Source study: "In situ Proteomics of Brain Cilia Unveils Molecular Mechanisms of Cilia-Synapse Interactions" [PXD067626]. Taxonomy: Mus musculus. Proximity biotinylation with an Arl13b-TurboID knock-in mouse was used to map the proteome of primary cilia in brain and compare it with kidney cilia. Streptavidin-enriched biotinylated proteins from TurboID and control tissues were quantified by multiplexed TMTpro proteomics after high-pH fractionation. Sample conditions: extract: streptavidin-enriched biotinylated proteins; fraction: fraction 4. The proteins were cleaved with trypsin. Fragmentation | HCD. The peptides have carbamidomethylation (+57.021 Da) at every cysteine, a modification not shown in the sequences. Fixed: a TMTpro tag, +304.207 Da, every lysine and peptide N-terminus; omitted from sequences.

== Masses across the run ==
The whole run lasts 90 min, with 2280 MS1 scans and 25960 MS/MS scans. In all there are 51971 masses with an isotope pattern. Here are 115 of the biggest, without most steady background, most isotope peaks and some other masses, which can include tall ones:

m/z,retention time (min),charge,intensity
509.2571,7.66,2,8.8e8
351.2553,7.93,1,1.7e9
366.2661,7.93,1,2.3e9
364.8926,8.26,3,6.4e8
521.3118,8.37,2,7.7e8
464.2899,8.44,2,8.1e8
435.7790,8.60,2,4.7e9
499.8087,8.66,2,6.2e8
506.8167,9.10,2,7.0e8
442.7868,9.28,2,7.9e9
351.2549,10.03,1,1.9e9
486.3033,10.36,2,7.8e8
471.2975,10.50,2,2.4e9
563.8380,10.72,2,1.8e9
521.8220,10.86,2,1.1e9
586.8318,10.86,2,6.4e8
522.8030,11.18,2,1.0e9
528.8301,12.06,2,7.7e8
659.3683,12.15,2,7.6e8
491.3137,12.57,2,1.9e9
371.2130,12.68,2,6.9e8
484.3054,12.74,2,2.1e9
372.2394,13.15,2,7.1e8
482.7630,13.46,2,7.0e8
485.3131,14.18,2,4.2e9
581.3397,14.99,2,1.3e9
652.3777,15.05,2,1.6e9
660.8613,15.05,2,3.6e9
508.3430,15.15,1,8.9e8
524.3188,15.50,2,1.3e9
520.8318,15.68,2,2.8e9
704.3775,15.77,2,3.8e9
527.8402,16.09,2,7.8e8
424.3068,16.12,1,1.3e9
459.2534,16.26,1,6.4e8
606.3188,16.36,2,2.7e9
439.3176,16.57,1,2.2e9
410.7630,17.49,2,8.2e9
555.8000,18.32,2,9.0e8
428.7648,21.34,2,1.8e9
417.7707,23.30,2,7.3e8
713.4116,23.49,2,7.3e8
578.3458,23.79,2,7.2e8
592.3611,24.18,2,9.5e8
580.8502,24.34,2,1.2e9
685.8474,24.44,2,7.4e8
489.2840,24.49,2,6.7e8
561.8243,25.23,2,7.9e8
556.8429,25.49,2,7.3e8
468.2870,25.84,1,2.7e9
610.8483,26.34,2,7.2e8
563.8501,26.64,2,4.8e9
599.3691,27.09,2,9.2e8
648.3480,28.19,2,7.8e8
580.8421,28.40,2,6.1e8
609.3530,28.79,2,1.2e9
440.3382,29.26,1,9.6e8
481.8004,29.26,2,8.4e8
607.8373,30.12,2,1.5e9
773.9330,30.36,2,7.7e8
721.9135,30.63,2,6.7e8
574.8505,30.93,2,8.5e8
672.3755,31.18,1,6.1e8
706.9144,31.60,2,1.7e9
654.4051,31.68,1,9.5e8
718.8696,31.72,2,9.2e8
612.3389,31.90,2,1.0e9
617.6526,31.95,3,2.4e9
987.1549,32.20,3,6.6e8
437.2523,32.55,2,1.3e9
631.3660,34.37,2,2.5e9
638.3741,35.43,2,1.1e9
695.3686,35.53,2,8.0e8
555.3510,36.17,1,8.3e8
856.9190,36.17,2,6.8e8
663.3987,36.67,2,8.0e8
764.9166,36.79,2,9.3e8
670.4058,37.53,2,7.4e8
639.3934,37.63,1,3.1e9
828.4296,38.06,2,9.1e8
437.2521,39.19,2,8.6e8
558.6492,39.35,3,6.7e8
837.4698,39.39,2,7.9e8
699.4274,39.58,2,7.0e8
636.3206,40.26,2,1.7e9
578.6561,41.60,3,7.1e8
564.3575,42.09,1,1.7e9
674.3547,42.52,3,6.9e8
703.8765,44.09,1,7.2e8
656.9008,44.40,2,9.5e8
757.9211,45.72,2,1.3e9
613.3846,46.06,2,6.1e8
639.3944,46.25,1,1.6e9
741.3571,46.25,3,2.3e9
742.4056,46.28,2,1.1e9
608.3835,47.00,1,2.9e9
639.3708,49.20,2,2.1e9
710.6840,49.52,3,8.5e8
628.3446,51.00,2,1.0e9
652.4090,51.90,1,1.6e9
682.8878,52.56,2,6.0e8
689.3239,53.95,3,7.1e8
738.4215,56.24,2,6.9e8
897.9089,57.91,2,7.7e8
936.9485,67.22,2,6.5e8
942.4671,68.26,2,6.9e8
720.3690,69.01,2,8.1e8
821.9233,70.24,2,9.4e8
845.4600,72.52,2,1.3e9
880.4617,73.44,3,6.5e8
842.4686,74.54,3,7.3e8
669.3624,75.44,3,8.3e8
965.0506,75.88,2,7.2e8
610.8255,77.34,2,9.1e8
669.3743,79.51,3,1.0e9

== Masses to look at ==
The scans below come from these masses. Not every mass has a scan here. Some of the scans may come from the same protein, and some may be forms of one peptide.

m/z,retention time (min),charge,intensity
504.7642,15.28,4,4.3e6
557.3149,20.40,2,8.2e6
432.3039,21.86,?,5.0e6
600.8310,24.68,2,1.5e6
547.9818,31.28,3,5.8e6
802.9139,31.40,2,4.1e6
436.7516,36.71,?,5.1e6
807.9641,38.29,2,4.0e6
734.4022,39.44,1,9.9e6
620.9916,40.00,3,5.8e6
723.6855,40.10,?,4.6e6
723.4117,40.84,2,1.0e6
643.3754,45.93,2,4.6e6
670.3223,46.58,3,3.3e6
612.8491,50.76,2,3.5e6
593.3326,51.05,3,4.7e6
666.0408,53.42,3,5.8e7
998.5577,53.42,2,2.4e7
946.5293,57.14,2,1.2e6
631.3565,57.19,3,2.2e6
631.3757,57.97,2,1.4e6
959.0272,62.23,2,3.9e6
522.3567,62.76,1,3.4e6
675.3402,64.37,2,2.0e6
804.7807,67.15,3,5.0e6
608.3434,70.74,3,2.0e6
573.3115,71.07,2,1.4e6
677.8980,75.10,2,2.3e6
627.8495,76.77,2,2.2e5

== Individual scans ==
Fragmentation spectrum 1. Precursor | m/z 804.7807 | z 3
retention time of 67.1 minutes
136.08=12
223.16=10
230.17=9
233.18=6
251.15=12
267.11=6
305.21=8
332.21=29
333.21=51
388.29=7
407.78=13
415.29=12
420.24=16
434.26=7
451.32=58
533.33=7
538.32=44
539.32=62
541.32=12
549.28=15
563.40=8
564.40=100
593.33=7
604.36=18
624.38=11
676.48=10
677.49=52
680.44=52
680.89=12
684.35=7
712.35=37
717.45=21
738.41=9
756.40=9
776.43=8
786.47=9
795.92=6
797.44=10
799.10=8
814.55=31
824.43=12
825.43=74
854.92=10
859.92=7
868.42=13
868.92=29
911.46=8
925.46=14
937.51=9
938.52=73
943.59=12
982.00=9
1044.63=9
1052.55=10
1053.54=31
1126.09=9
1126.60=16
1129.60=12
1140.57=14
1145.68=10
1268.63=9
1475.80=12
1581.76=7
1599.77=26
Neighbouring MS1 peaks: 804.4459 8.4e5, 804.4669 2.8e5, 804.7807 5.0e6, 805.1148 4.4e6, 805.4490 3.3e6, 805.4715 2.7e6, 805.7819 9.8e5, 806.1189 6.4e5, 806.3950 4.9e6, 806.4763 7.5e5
Ion assignments: y(1) (451.32); y(2) (564.40); y(3) (677.49); y(4) (814.55); y(4)^2 (407.78); y(5) (943.59); y(6) (1044.63); y(7) (1145.68); y(9)^2 (680.89); b(1) (420.24); b(2) (549.28); b(3) (712.35); b(4) (825.43); b(5) (938.52); b(12)^2 (868.42); b(11)-17 (1581.76); b(12)-17^2 (859.92); a(3) (684.35); a(4) (797.44); prec-17^3 (799.10); HI-28 internal (223.16); HI internal (251.15); EH internal (267.11); Imm-Y (136.08); cleaved tag (305.21)
Best candidate: DEYLINSQTTEHIIK, probability 99%
Source protein: Isoleucine--tRNA ligase, mitochondrial (Iars2, Q8BIJ6)

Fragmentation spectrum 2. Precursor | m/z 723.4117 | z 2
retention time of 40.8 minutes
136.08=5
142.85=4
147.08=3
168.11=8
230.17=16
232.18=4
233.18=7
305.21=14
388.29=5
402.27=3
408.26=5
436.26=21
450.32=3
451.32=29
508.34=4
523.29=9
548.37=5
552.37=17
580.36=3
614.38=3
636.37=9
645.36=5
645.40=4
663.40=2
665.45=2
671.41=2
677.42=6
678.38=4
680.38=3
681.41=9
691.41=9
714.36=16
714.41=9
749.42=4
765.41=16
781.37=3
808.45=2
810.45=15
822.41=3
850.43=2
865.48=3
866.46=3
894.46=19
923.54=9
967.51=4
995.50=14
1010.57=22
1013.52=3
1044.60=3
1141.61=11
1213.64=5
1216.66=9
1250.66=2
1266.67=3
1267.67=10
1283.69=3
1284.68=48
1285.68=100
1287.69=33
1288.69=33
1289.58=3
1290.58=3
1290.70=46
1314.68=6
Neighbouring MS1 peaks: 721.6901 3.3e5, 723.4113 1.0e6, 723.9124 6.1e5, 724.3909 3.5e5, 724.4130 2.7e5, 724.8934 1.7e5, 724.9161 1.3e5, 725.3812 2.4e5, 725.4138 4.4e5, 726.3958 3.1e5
Ion assignments: y(1) (451.32); y(2) (552.37); y(3) (681.41); y(4) (810.45); y(5) (923.54); y(6) (1010.57); b(1) (436.26); b(2) (523.29); b(3) (636.37); b(4) (765.41); b(5) (894.46); b(6) (995.50); y(3)-18 (663.40); a(1) (408.26); a(5) (866.46); a(6) (967.51); prec-18^2 (714.41); cleaved tag (305.21)
Best candidate: MSLEETK, probability 99%
Source protein: G protein pathway suppressor 2 (Gps2, Q921N8)

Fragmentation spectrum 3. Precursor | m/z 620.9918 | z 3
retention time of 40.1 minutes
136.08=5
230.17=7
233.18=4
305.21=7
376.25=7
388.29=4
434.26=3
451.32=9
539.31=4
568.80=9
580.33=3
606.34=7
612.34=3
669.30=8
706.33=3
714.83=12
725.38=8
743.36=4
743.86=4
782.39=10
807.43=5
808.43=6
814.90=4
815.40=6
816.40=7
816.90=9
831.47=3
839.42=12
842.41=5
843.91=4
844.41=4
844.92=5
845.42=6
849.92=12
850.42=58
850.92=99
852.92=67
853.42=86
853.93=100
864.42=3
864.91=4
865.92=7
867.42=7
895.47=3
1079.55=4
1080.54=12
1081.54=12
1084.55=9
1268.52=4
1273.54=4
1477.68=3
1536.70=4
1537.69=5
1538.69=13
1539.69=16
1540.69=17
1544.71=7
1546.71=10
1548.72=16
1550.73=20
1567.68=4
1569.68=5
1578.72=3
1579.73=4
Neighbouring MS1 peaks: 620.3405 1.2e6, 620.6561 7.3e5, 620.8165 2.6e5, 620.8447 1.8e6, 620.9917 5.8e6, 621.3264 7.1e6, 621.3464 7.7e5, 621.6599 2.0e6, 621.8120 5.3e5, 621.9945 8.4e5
Ion assignments: nothing assigned
Best candidate: not identified

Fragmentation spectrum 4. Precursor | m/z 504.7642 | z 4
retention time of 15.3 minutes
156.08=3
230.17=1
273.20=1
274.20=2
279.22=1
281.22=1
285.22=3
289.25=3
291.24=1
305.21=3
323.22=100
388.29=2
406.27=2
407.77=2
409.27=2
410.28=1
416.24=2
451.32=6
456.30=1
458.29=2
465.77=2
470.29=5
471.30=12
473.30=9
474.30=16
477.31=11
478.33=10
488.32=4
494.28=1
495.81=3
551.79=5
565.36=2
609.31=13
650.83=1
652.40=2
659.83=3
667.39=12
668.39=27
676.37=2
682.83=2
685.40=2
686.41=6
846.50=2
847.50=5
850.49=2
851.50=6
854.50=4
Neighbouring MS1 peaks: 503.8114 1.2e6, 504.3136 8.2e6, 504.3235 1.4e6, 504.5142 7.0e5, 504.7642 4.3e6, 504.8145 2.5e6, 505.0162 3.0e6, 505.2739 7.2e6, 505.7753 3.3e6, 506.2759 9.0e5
Ion assignments: y(1) (451.32); y(2) (565.36); y(3) (652.40); b(5)^2 (416.24); b(6)^2 (465.77); b(7)^2 (494.28); b(8)^2 (551.79); b(9)^2 (609.31); b(10)^2 (682.83); cleaved tag (305.21)
Best candidate: RAPSDVGDDM(ox)SNK, probability 90%
Source protein: Syndecan-4 (Sdc4, O35988)

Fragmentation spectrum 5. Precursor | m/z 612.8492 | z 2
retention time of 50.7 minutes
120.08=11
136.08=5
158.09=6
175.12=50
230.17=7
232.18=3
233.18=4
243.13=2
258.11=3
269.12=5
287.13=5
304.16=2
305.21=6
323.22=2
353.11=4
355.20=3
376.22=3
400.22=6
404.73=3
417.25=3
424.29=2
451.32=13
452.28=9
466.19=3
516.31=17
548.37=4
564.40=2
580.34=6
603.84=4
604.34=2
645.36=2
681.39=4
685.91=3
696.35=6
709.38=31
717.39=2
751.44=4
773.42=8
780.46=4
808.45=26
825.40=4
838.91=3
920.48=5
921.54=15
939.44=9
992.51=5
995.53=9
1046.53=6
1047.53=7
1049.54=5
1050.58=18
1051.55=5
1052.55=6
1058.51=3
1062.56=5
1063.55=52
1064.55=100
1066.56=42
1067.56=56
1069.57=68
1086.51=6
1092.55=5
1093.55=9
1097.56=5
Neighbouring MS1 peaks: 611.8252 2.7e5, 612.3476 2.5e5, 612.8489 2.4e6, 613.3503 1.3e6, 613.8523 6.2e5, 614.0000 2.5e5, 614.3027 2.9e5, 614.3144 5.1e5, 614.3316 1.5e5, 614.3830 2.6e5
Ion assignments: y(1) (175.12); y(2) (304.16); y(3) (417.25); y(4) (516.31); y(5) (645.36); y(6) (773.42); b(1) (452.28); b(2) (580.34); b(3) (709.38); b(4) (808.45); b(5) (921.54); b(6) (1050.58); y(1)-17 (158.09); y(2)-17 (287.13); y(3)-17 (400.22); a(1) (424.29); a(3) (681.39); a(4) (780.46); prec-18^2 (603.84); prec-17^2 (604.34); Imm-F (120.08); cleaved tag (305.21)
Best candidate: FQEVLER, probability 99%
Source protein: T-complex protein 11-like protein 1 (Tcp11l1, Q8BTG3)
Likely interfering peptide: FEDENFHYK (3+, m/z 612.99): y(1) (451.32); b(3) (696.35); y(3) (751.44); b(4) (825.40); b(5) (939.44); b(6) (1086.51)

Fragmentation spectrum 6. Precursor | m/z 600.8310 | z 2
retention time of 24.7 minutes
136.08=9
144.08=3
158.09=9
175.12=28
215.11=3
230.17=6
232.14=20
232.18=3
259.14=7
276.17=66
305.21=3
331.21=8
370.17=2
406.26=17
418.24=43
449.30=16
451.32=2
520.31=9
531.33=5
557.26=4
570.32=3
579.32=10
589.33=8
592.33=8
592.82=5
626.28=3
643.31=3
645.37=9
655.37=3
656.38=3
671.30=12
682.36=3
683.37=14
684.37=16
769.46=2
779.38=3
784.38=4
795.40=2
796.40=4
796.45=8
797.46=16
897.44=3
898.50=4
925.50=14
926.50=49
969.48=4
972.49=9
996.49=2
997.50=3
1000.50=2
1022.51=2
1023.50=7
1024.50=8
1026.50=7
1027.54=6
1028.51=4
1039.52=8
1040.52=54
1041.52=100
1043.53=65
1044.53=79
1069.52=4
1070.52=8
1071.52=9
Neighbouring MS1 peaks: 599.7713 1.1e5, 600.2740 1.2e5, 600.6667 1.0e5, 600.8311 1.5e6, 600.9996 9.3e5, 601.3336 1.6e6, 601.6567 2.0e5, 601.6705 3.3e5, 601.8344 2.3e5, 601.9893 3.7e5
Ion assignments: y(1) (175.12); y(2) (276.17); y(6) (795.40); b(1) (406.26); b(2) (520.31); b(3) (683.37); b(4) (796.45); b(5) (925.50); y(1)-17 (158.09); y(2)-17 (259.14); a(3) (655.37); Imm-Y (136.08); cleaved tag (305.21)
Best candidate: TNYLETR, probability 99%
Source protein: LETM1 domain-containing protein 1 (Letmd1, Q924L1)

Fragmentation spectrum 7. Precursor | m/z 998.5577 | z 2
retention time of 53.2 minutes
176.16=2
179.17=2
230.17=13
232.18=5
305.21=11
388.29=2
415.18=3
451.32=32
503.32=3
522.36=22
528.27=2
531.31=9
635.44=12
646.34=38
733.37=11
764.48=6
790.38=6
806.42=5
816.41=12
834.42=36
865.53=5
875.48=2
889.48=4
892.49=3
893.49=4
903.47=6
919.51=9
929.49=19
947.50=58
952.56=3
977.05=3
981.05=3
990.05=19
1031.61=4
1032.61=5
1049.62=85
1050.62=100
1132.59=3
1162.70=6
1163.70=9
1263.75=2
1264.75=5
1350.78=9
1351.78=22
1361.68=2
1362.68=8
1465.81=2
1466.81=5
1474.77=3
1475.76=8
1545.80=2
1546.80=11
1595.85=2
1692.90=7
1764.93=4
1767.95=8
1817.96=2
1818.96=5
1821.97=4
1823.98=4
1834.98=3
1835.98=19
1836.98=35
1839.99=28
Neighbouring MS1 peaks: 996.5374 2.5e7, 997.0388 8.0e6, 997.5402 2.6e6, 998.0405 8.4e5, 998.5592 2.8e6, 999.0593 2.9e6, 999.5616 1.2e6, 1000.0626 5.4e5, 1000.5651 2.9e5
Ion assignments: y(1) (451.32); y(2) (522.36); y(3) (635.44); y(4) (764.48); y(5) (865.53); y(6) (952.56); y(7) (1049.62); y(8) (1162.70); y(9) (1263.75); y(10) (1350.78); y(11) (1465.81); b(2) (531.31); b(3) (646.34); b(4) (733.37); b(5) (834.42); b(6) (947.50); b(10) (1361.68); b(11) (1474.77); b(12) (1545.80); y(7)-18 (1031.61); b(5)-18 (816.41); b(6)-18 (929.49); a(2) (503.32); a(5) (806.42); a(6) (919.51); prec-17^2 (990.05); PSTE internal (415.18); PSTEL internal (528.27); cleaved tag (305.21); y(7) 13C (1050.62); y(8) 13C (1163.70)
Best candidate: PEDSTIPSTELAK, probability 99%
Source protein: 26S proteasome non-ATPase regulatory subunit 8 (Psmd8, Q9CX56)

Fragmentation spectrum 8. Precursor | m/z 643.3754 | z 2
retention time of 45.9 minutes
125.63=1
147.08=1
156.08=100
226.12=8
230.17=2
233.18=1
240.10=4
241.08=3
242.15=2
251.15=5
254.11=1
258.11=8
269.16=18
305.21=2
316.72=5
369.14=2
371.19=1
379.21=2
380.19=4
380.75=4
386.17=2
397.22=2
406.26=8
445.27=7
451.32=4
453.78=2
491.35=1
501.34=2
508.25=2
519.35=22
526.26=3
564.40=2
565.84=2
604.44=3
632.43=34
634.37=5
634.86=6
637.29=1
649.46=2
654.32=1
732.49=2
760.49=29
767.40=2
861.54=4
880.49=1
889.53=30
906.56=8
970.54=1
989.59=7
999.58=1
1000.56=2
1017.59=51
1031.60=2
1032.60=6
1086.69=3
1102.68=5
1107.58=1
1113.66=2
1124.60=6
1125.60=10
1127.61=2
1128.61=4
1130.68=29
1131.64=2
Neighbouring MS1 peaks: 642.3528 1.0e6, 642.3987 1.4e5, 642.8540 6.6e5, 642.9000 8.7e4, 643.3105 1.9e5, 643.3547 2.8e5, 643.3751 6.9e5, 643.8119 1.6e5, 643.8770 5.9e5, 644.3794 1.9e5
Ion assignments: y(1) (156.08); y(2) (269.16); y(3) (397.22); y(4) (526.26); y(5) (654.32); y(6) (767.40); y(7) (880.49); b(1) (406.26); b(2) (519.35); b(3) (632.43); b(4) (760.49); b(5) (889.53); b(6) (1017.59); b(7) (1130.68); y(2)-18 (251.15); y(3)-18 (379.21); y(3)-17 (380.19); y(4)-18 (508.25); y(5)-17 (637.29); b(2)-18 (501.34); b(6)-18 (999.58); b(6)-17 (1000.56); b(7)-17 (1113.66); a(2) (491.35); a(3) (604.44); a(4) (732.49); a(5) (861.54); a(6) (989.59); a(7) (1102.68); prec-18^2 (634.37); prec-17^2 (634.86); QE-18 internal (240.10); LQ internal (242.15); QE internal (258.11); LQE internal (371.19); QEQ internal (386.17); cleaved tag (305.21)
Best candidate: TLLQEQLH, probability 99%
Source protein: WD repeat-containing protein 11 (Wdr11, Q8K1X1)

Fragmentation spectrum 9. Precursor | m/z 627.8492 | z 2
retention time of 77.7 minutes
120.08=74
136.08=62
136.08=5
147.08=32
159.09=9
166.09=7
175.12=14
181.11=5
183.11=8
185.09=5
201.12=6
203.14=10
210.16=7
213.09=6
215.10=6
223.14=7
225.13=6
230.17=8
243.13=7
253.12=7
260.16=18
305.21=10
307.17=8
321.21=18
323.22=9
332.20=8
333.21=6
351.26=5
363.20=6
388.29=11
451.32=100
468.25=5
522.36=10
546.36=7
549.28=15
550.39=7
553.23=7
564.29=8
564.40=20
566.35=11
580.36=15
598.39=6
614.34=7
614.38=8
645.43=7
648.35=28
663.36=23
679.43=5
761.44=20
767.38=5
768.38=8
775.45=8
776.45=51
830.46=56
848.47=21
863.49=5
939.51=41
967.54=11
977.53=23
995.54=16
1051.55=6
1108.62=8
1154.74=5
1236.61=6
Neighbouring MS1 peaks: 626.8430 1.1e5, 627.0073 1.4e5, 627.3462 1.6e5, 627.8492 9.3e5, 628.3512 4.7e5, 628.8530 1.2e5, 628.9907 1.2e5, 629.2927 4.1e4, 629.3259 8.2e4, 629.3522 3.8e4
Ion assignments: y(1) (147.08); y(2) (260.16); b(2) (549.28); b(3) (648.35); b(4) (761.44); b(5) (848.47); b(6) (995.54); b(7) (1108.62); y(2)-17 (243.13); b(5)-18 (830.46); b(6)-18 (977.53); a(6) (967.54); Imm-F (120.08); cleaved tag (305.21)
Best candidate: EDVLSFIQ, probability 85%; else something else, probability 15%
Source protein: Cap-specific mRNA (nucleoside-2'-O-)-methyltransferase 1 (Cmtr1, Q9DBC3)

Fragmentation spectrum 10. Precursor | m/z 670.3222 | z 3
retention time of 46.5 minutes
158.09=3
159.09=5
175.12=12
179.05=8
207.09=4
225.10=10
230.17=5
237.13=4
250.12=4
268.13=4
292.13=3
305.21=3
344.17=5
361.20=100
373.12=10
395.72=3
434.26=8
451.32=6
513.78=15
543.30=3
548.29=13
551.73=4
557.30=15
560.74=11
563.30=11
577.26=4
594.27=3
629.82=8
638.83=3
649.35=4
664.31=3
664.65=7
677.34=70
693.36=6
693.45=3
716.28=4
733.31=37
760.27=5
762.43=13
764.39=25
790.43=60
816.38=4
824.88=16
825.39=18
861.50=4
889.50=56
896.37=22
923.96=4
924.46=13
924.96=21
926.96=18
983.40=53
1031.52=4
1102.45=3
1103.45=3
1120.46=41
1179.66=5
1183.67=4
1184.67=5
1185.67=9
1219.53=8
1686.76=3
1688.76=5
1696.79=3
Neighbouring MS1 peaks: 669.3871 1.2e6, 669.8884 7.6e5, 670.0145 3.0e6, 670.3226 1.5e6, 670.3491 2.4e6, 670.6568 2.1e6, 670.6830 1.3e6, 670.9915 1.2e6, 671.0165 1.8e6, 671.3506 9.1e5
Ion assignments: y(1) (175.12); y(2) (361.20); y(5) (733.31); y(6) (896.37); y(7) (983.40); y(8) (1120.46); y(8)^2 (560.74); y(9) (1219.53); b(1) (434.26); b(2) (563.30); b(3) (677.34); b(4) (790.43); b(5) (889.50); b(6)^2 (513.78); b(7)^2 (557.30); b(8)^2 (638.83); b(11)^2 (824.88); y(1)-17 (158.09); y(2)-17 (344.17); y(5)-17 (716.28); y(8)-18 (1102.45); y(8)-18^2 (551.73); b(7)-18^2 (548.29); b(8)-18^2 (629.82); a(3) (649.35); a(4) (762.43); a(5) (861.50); prec-18^3 (664.31); prec-17^3 (664.65); HS-18 internal (207.09); HS internal (225.10); VH internal (237.13); PCD internal (373.12); Imm-W (159.09); cleaved tag (305.21); b(11)^2 13C (825.39); y(8)-18 13C (1103.45)
Best candidate: EENIVHSYPCDWR, probability 99%
Source protein: Isoleucine--tRNA ligase, mitochondrial (Iars2, Q8BIJ6)

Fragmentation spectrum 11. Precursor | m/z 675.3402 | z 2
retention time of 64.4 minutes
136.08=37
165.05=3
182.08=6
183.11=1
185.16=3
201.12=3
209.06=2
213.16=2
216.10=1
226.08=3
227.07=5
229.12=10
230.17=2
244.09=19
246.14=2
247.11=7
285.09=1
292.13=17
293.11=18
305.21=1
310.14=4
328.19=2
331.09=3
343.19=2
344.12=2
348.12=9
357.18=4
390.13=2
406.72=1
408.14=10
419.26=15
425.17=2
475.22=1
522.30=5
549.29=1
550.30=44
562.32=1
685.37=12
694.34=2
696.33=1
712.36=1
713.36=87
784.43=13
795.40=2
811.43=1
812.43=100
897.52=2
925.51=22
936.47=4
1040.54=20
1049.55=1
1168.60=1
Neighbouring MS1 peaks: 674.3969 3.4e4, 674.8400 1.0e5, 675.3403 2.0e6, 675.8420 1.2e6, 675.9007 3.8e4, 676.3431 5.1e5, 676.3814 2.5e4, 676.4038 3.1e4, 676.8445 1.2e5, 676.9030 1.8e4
Ion assignments: y(1) (182.08); y(2) (310.14); y(3) (425.17); b(1) (419.26); b(2) (550.30); b(3) (713.36); b(4) (812.43); b(5) (925.51); b(6) (1040.54); b(7) (1168.60); y(2)-18 (292.13); y(2)-17 (293.11); y(3)-17 (408.14); b(3)-17 (696.33); b(4)-17 (795.40); a(2) (522.30); a(3) (685.37); a(4) (784.43); a(5) (897.52); VI-28 internal (185.16); ID-28 internal (201.12); VI internal (213.16); DQ-28 internal (216.10); ID internal (229.12); DQ internal (244.09); VID internal (328.19); IDQ internal (357.18); Imm-Y (136.08); cleaved tag (305.21)
Best candidate: NMYVIDQY, probability 99%
Source protein: Isoleucine--tRNA ligase, mitochondrial (Iars2, Q8BIJ6)

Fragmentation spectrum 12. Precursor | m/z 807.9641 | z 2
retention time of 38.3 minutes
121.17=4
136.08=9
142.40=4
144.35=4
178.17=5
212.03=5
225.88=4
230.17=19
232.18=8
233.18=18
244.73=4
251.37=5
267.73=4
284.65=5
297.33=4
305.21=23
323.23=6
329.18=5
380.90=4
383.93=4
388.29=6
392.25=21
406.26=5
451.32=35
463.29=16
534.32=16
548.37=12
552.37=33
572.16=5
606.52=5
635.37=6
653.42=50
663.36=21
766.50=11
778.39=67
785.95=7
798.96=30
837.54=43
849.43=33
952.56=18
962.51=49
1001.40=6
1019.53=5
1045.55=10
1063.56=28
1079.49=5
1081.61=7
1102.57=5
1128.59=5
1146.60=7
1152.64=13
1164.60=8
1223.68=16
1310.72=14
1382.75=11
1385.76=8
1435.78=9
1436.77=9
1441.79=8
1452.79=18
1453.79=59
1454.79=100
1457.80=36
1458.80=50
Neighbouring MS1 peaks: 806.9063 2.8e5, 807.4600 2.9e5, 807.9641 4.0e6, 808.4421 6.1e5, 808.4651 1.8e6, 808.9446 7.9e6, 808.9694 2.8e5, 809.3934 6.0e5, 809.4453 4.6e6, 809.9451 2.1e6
Ion assignments: y(1) (451.32); y(2) (552.37); y(3) (653.42); y(4) (766.50); y(5) (837.54); y(6) (952.56); y(7) (1081.61); y(8) (1152.64); y(9) (1223.68); b(1) (392.25); b(2) (463.29); b(3) (534.32); b(4) (663.36); b(5) (778.39); b(6) (849.43); b(7) (962.51); b(8) (1063.56); b(9) (1164.60); b(8)-18 (1045.55); b(9)-18 (1146.60); a(4) (635.37); prec-18^2 (798.96); cleaved tag (305.21)
Best candidate: SAAEDALTTK, probability 99%
Source protein: Ketimine reductase mu-crystallin (Crym, O54983)

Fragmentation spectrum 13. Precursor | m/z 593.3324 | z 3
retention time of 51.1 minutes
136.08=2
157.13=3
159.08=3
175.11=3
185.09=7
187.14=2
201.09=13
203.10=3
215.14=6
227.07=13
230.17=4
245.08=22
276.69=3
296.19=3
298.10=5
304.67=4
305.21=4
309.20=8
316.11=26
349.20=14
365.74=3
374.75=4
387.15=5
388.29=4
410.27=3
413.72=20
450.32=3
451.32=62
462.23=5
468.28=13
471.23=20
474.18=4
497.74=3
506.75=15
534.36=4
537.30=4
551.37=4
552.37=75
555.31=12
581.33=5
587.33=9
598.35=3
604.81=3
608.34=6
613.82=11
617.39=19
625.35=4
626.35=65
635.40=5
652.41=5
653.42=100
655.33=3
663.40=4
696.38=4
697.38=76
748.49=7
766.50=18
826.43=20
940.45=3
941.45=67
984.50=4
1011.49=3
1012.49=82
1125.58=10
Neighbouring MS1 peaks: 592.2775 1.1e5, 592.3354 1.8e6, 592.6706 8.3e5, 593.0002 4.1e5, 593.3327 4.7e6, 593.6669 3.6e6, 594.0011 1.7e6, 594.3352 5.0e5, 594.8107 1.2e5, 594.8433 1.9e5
Compared with scan 12, the neutral mass is about 163.06 Da heavier. Recurring here: that scan's y(1), y(2), y(3) and y(4). Moved by the same mass: scan 12's b(1) to 555.31 (b(2) here), b(2) to 626.35 (b(3) here), b(3) to 697.38 (b(4) here), b(4) to 826.43 (b(5) here), b(5) to 941.45 (b(6) here).
Ion assignments: y(1) (451.32); y(2) (552.37); y(2)^2 (276.69); y(3) (653.42); y(4) (766.50); b(1) (468.28); b(2) (555.31); b(3) (626.35); b(4) (697.38); b(5) (826.43); b(6) (941.45); b(7) (1012.49); b(8) (1125.58); y(2)-18 (534.36); y(3)-18 (635.40); y(4)-18 (748.49); y(4)-18^2 (374.75); y(5)-18^2 (410.27); b(2)-18 (537.30); b(3)-18 (608.34); a(3) (598.35); a(7) (984.50); prec-18^3 (587.33); SA internal (159.08); TT-28 internal (175.11); TT-18 internal (185.09); LT-28 internal (187.14); AE internal (201.09); TT internal (203.10); LT internal (215.14); ED-18 internal (227.07); ED internal (245.08); AED-18 internal (298.10); AED internal (316.11); AAED internal (387.15); Imm-Y (136.08); cleaved tag (305.21)
Best candidate: YSAAEDALTTK, probability 99%
Source protein: Ketimine reductase mu-crystallin (Crym, O54983)

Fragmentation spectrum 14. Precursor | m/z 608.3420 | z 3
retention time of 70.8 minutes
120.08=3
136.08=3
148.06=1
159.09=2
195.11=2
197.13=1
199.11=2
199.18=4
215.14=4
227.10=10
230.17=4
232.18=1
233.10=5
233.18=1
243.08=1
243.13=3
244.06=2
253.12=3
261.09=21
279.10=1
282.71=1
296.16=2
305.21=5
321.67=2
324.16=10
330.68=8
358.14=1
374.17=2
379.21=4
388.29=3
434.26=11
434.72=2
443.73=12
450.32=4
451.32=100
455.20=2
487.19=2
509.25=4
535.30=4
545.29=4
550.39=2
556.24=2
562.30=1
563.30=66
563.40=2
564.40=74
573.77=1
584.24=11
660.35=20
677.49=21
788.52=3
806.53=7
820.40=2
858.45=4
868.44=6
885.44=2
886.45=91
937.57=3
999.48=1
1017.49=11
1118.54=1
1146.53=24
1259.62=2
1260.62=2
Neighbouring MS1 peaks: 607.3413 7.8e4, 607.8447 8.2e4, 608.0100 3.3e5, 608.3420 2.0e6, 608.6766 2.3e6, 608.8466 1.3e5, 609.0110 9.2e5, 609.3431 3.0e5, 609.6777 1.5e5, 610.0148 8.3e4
Ion assignments: y(1) (451.32); y(2) (564.40); y(2)^2 (282.71); y(3) (677.49); y(4) (806.53); y(5) (937.57); b(1) (434.26); b(2) (563.30); b(3) (660.35); b(5) (886.45); b(6) (1017.49); b(7) (1146.53); b(8) (1259.62); y(4)-18 (788.52); b(2)-18 (545.29); b(5)-18 (868.44); b(6)-18 (999.48); a(2) (535.30); a(5) (858.45); a(7) (1118.54); PP internal (195.11); EP-28 internal (199.11); EL-28 internal (215.14); EP internal (227.10); EM-28 internal (233.10); EM-18 internal (243.08); EL internal (243.13); EM internal (261.09); EPP internal (324.16); PEM internal (358.14); MEL internal (374.17); PPEM internal (455.20); PEME internal (487.19); PPEME internal (584.24); cleaved tag (305.21); b(8) 13C (1260.62)
Best candidate: EEPPEMELLK, probability 99%
Source protein: Trafficking protein particle complex 8 (Trappc8, A0A286YCX6)

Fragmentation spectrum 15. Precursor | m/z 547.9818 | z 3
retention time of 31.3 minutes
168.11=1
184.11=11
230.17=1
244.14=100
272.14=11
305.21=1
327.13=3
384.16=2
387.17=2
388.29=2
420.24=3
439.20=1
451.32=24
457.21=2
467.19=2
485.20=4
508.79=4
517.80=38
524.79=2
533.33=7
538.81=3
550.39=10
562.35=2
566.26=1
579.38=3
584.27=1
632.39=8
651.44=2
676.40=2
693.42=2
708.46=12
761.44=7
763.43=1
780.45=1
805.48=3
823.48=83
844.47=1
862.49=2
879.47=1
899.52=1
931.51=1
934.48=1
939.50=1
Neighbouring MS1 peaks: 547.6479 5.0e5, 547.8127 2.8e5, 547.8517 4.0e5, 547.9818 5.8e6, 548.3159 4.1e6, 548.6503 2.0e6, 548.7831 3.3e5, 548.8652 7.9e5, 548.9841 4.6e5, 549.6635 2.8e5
Ion assignments: y(1) (451.32); y(2) (579.38); y(3) (693.42); y(4) (780.45); b(1) (420.24); b(2) (533.33); b(3) (632.39); b(4) (761.44); b(5) (862.49); y(2)-17 (562.35); y(3)-17 (676.40); y(4)-17 (763.43); b(5)-18 (844.47); b(6)-18 (931.51); cleaved tag (305.21)
Best candidate: DIVETSNQK, probability 99%
Source protein: Cap-specific mRNA (nucleoside-2'-O-)-methyltransferase 1 (Cmtr1, Q9DBC3)

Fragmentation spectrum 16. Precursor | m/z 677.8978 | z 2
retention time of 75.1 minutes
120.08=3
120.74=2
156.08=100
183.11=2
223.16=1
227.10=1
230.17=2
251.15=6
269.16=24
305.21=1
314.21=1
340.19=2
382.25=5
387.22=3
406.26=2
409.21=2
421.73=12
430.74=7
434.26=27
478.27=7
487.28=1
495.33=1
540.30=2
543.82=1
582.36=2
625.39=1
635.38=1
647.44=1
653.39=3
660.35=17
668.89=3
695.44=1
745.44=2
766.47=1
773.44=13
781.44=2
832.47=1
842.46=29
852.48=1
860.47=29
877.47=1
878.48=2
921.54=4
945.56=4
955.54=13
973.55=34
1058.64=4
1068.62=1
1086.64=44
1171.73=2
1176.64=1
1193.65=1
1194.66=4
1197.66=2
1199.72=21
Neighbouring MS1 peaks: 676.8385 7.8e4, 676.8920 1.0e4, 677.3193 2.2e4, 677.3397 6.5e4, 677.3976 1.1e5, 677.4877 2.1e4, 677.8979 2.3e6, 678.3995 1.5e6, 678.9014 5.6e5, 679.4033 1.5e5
Ion assignments: y(1) (156.08); y(2) (269.16); y(3) (382.25); y(4) (495.33); y(5) (582.36); y(6) (695.44); y(8) (921.54); b(1) (434.26); b(3) (660.35); b(4) (773.44); b(5) (860.47); b(6) (973.55); b(7) (1086.64); b(8) (1199.72); y(2)-18 (251.15); b(5)-18 (842.46); b(6)-18 (955.54); b(7)-18 (1068.62); a(1) (406.26); a(4) (745.44); a(5) (832.47); a(6) (945.56); a(7) (1058.64); a(8) (1171.73); prec-18^2 (668.89); PE internal (227.10); LSL internal (314.21); PEL internal (340.19); PELSL internal (540.30); PELSLL internal (653.39); cleaved tag (305.21)
Best candidate: EPELSLLLH, probability 99%
Source protein: LETM1 domain-containing protein 1 (Letmd1, Q924L1)

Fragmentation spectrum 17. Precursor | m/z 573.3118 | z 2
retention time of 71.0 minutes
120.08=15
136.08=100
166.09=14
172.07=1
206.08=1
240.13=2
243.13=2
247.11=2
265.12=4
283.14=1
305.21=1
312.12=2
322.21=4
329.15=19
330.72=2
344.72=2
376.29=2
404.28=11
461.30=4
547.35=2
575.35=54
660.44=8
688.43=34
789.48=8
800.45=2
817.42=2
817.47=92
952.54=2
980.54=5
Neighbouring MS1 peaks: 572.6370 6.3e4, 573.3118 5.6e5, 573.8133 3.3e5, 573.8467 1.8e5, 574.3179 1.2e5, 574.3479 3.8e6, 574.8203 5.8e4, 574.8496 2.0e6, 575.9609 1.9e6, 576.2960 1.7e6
Ion assignments: y(1) (166.09); y(2) (329.15); b(1) (404.28); b(2) (461.30); b(3) (575.35); b(4) (688.43); b(5) (817.47); b(6) (980.54); b(5)-17 (800.45); a(1) (376.29); a(3) (547.35); a(4) (660.44); a(5) (789.48); a(6) (952.54); GN internal (172.07); IE internal (243.13); Imm-F (120.08); Imm-Y (136.08); cleaved tag (305.21)
Best candidate: VGNIEYF, probability 99%
Source protein: Sodium/potassium-transporting ATPase subunit beta-1 (Atp1b1, P14094)

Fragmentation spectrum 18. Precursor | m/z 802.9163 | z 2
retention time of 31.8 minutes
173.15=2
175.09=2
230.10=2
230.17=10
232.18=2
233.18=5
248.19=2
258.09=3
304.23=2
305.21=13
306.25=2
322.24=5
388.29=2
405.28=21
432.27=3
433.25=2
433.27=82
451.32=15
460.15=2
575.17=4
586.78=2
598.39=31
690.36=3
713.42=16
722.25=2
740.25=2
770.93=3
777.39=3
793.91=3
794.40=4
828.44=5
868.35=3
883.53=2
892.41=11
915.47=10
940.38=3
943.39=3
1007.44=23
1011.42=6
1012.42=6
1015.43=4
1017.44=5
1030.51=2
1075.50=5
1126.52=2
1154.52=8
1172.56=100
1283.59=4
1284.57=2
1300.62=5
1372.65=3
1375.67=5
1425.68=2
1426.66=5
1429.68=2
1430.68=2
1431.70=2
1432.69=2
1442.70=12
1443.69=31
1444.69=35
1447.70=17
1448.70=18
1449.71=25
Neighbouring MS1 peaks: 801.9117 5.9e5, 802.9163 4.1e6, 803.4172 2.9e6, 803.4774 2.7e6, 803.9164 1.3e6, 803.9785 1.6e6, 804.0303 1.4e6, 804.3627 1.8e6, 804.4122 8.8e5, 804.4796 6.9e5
Ion assignments: y(1) (451.32); y(2) (598.39); y(3) (713.42); y(4) (828.44); y(5) (915.47); y(6) (1075.50); y(7) (1172.56); y(7)^2 (586.78); b(1) (433.27); b(3) (690.36); b(4) (777.39); b(5) (892.41); b(6) (1007.44); b(7) (1154.52); a(1) (405.28); a(7) (1126.52); prec-18^2 (793.91); prec-17^2 (794.40); PC-28 internal (230.10); PC internal (258.09); PCSD internal (460.15); PCSDD internal (575.17); PCSDDF internal (722.25); cleaved tag (305.21)
Best candidate: QPCSDDFK, probability 99%
Source protein: Cap-specific mRNA (nucleoside-2'-O-)-methyltransferase 1 (Cmtr1, Q9DBC3)

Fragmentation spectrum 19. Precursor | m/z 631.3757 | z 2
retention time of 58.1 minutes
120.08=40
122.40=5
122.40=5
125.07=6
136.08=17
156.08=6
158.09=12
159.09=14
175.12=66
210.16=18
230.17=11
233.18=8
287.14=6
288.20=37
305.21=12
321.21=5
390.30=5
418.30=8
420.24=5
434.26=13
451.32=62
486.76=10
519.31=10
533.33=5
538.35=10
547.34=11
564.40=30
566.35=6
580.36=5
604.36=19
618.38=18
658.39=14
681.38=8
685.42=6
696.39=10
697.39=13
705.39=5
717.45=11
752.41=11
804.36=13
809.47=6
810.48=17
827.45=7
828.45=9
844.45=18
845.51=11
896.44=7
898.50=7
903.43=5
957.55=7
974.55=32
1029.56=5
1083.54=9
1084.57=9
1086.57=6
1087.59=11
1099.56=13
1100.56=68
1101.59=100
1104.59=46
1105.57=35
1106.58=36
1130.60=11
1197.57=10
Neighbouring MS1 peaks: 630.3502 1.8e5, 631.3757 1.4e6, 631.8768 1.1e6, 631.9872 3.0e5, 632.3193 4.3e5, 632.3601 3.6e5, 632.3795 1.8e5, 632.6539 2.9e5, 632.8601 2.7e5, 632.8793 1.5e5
Ion assignments: y(1) (175.12); y(2) (288.20); y(5) (658.39); y(7) (844.45); b(1) (418.30); b(3) (604.36); b(4) (717.45); b(5) (845.51); b(6) (974.55); y(1)-17 (158.09); a(1) (390.30); cleaved tag (305.21)
Best candidate: LGELQELR, probability 98%
Source protein: Protein Hook homolog 2 (Hook2, Q7TMK6)

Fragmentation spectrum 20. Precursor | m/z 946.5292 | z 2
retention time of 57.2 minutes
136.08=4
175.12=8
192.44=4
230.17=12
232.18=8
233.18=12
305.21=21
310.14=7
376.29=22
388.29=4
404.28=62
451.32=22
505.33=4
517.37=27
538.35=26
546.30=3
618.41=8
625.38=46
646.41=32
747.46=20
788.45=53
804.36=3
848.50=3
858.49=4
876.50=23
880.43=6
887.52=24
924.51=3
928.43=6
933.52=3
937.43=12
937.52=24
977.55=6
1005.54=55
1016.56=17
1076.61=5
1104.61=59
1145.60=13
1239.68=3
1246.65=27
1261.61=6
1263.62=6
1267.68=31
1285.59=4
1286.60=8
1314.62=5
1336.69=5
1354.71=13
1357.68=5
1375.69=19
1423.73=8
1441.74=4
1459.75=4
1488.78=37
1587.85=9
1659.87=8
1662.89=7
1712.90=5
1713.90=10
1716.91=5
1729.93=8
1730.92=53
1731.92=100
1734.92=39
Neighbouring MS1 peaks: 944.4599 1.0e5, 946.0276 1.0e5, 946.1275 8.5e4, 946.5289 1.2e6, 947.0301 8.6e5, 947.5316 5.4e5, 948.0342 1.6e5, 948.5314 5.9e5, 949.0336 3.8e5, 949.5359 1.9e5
Ion assignments: y(1) (451.32); y(2) (538.35); y(3) (625.38); y(4) (788.45); y(5) (887.52); y(6) (1016.56); y(7) (1145.60); y(8) (1246.65); y(9) (1375.69); y(10) (1488.78); b(1) (404.28); b(2) (517.37); b(3) (646.41); b(4) (747.46); b(5) (876.50); b(6) (1005.54); b(7) (1104.61); b(8) (1267.68); b(9) (1354.71); b(10) (1441.74); y(9)-18 (1357.68); b(5)-18 (858.49); b(9)-18 (1336.69); b(10)-18 (1423.73); a(1) (376.29); a(3) (618.41); a(5) (848.50); a(6) (977.55); a(7) (1076.61); a(8) (1239.68); prec-18^2 (937.52); Imm-Y (136.08); cleaved tag (305.21)
Best candidate: VLETEEVYSSK, probability 99%
Source protein: G protein-coupled receptor kinase 5 (Grk5, Q8VEB1)

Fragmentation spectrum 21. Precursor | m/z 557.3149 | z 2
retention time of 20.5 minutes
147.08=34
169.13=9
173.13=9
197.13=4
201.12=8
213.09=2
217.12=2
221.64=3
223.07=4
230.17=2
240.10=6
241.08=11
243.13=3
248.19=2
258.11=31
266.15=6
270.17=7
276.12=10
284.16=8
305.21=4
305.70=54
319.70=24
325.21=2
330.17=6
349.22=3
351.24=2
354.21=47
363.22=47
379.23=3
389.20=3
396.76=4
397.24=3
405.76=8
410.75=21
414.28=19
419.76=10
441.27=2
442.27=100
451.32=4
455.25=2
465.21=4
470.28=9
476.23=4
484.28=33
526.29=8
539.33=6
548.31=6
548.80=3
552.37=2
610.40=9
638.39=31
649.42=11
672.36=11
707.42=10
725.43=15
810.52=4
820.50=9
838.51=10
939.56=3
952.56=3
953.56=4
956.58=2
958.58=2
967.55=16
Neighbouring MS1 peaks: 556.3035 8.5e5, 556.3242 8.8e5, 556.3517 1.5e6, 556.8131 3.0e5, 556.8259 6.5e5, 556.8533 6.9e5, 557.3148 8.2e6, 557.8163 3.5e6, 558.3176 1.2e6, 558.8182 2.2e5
Ion assignments: y(1) (147.08); y(2) (276.12); y(3) (389.20); y(4) (476.23); y(6) (672.36); b(1) (442.27); b(2) (539.33); b(3) (638.39); b(4) (725.43); b(4)^2 (363.22); b(5) (838.51); b(5)^2 (419.76); b(6) (967.55); b(6)^2 (484.28); y(2)-18 (258.11); b(4)-18 (707.42); b(4)-18^2 (354.21); b(5)-18 (820.50); b(5)-18^2 (410.75); a(1) (414.28); a(3) (610.40); a(5) (810.52); a(6) (939.56); prec-18^2 (548.31); prec-17^2 (548.80); PV-28 internal (169.13); SL-28 internal (173.13); PV internal (197.13); SL internal (201.12); LE internal (243.13); PVS-18 internal (266.15); PVS internal (284.16); SLE internal (330.17); PVSL internal (397.24); PVSLE internal (526.29); cleaved tag (305.21)
Best candidate: HPVSLEQ, probability 98%
Source protein: 26S proteasome non-ATPase regulatory subunit 8 (Psmd8, Q9CX56)

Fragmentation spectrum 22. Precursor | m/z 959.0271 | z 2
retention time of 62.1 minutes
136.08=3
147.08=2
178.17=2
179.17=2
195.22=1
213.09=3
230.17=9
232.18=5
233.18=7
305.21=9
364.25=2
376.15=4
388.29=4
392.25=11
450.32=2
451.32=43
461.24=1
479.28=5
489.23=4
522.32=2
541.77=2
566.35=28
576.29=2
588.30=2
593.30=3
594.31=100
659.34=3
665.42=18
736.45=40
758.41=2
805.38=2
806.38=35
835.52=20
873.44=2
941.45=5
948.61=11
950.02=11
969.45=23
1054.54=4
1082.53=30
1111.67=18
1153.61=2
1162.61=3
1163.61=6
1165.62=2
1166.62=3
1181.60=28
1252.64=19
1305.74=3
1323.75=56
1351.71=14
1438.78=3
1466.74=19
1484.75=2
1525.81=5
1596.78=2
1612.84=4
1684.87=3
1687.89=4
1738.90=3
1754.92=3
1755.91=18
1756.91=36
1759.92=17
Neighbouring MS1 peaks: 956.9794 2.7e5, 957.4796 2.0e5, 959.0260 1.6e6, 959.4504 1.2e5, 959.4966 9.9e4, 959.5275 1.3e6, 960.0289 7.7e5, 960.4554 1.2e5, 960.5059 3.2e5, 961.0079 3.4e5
Ion assignments: y(1) (451.32); y(2) (566.35); y(3) (665.42); y(4) (736.45); y(5) (835.52); y(6) (948.61); y(7) (1111.67); y(9) (1323.75); y(10) (1438.78); y(11) (1525.81); b(1) (392.25); b(2) (479.28); b(3) (594.31); b(5) (806.38); b(6) (969.45); b(7) (1082.53); b(8) (1181.60); b(9) (1252.64); b(10) (1351.71); b(11) (1466.74); y(9)-18 (1305.74); b(3)-18 (576.29); a(1) (364.25); a(6) (941.45); a(7) (1054.54); a(8) (1153.61); prec-18^2 (950.02); DP internal (213.09); PDY internal (376.15); PDYL internal (489.23); PDYLV internal (588.30); PDYLVA internal (659.34); Imm-Y (136.08); cleaved tag (305.21)
Best candidate: SSDPDYLVAVDK, probability 99%
Source protein: Beta-galactosidase (Glb1, P23780)

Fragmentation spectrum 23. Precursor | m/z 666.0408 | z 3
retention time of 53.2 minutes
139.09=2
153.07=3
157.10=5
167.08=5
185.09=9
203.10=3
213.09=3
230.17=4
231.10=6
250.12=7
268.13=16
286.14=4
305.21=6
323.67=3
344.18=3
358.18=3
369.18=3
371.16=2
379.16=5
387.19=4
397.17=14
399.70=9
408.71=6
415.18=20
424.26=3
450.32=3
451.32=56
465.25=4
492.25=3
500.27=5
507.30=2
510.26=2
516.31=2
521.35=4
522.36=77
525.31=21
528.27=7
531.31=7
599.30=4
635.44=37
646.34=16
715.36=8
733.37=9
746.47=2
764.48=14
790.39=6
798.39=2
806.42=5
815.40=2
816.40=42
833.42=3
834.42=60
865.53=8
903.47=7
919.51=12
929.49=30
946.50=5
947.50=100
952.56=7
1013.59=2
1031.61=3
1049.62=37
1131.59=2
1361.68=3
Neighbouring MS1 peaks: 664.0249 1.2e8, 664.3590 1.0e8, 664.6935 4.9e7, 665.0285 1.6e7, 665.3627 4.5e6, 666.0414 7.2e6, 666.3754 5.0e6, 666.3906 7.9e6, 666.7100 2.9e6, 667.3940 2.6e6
Same neutral mass as scan 7, at another charge and at about the same time. Shared peaks include scan 7's b(10), y(1), y(2), y(3), y(4), y(5), y(6) and y(7).
Ion assignments: y(1) (451.32); y(2) (522.36); y(3) (635.44); y(4) (764.48); y(5) (865.53); y(6) (952.56); y(7) (1049.62); y(7)^2 (525.31); b(2) (531.31); b(3) (646.34); b(4) (733.37); b(5) (834.42); b(6) (947.50); b(8) (1131.59); b(10) (1361.68); y(4)-18 (746.47); y(5)-18^2 (424.26); y(7)-18 (1031.61); y(7)-18^2 (516.31); b(4)-18 (715.36); b(5)-18 (816.40); b(6)-18 (929.49); a(5) (806.42); a(6) (919.51); PS-28 internal (157.10); PS-18 internal (167.08); PS internal (185.09); TE-28 internal (203.10); TE-18 internal (213.09); TE internal (231.10); PST-18 internal (268.13); PST internal (286.14); TEL internal (344.18); PSTE internal (415.18); PSTEL internal (528.27); PSTELA internal (599.30); cleaved tag (305.21)
Best candidate: PEDSTIPSTELAK, probability 99%
Source protein: 26S proteasome non-ATPase regulatory subunit 8 (Psmd8, Q9CX56)

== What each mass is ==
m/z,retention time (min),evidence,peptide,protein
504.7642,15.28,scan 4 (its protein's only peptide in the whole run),RAPSDVGDDM(ox)SNK,Sdc4 (rests on one peptide)
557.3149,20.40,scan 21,HPVSLEQ,Psmd8
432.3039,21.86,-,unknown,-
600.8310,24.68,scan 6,TNYLETR,Letmd1
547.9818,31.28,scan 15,DIVETSNQK,Cmtr1
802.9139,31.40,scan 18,QPCSDDFK,Cmtr1
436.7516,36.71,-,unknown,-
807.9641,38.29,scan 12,SAAEDALTTK,Crym
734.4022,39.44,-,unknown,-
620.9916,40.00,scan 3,unknown,-
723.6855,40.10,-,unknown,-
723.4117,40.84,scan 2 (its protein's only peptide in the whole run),MSLEETK,Gps2 (rests on one peptide)
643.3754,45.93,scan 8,TLLQEQLH,Wdr11
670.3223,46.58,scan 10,EENIVHSYPCDWR,Iars2
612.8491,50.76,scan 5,FQEVLER,Tcp11l1
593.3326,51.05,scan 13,YSAAEDALTTK,Crym
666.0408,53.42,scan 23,PEDSTIPSTELAK,Psmd8
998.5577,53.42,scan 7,PEDSTIPSTELAK,Psmd8
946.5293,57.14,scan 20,VLETEEVYSSK,Grk5
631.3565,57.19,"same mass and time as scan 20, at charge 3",VLETEEVYSSK,Grk5
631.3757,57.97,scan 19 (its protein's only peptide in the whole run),LGELQELR,Hook2 (rests on one peptide)
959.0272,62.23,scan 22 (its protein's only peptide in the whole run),SSDPDYLVAVDK,Glb1 (rests on one peptide)
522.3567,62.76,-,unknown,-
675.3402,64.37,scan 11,NMYVIDQY,Iars2
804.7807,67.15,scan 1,DEYLINSQTTEHIIK,Iars2
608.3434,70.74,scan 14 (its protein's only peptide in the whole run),EEPPEMELLK,Trappc8 (rests on one peptide)
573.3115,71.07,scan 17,VGNIEYF,Atp1b1
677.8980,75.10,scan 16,EPELSLLLH,Letmd1
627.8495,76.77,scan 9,EDVLSFIQ,Cmtr1

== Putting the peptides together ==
- Scans 1, 10 and 11: 3 peptides of Isoleucine--tRNA ligase, mitochondrial (Iars2, Q8BIJ6). These scans cover residues 456-468, 541-555 and 751-758 of its 1012 residues.
- Scans 6 and 16: 2 peptides of LETM1 domain-containing protein 1 (Letmd1, Q924L1). These scans cover residues 338-346 and 353-359 of its 360 residues.
- Scans 7, 21 and 23: 2 peptides of 26S proteasome non-ATPase regulatory subunit 8 (Psmd8, Q9CX56). These scans cover residues 231-237 and 328-340 of its 353 residues.
- Scans 9, 15 and 18: 3 peptides of Cap-specific mRNA (nucleoside-2'-O-)-methyltransferase 1 (Cmtr1, Q9DBC3). These scans cover residues 60-67, 114-122 and 823-830 of its 837 residues.
- Scans 12 and 13: 2 peptides of Ketimine reductase mu-crystallin (Crym, O54983). These scans cover residues 65-75 of its 313 residues.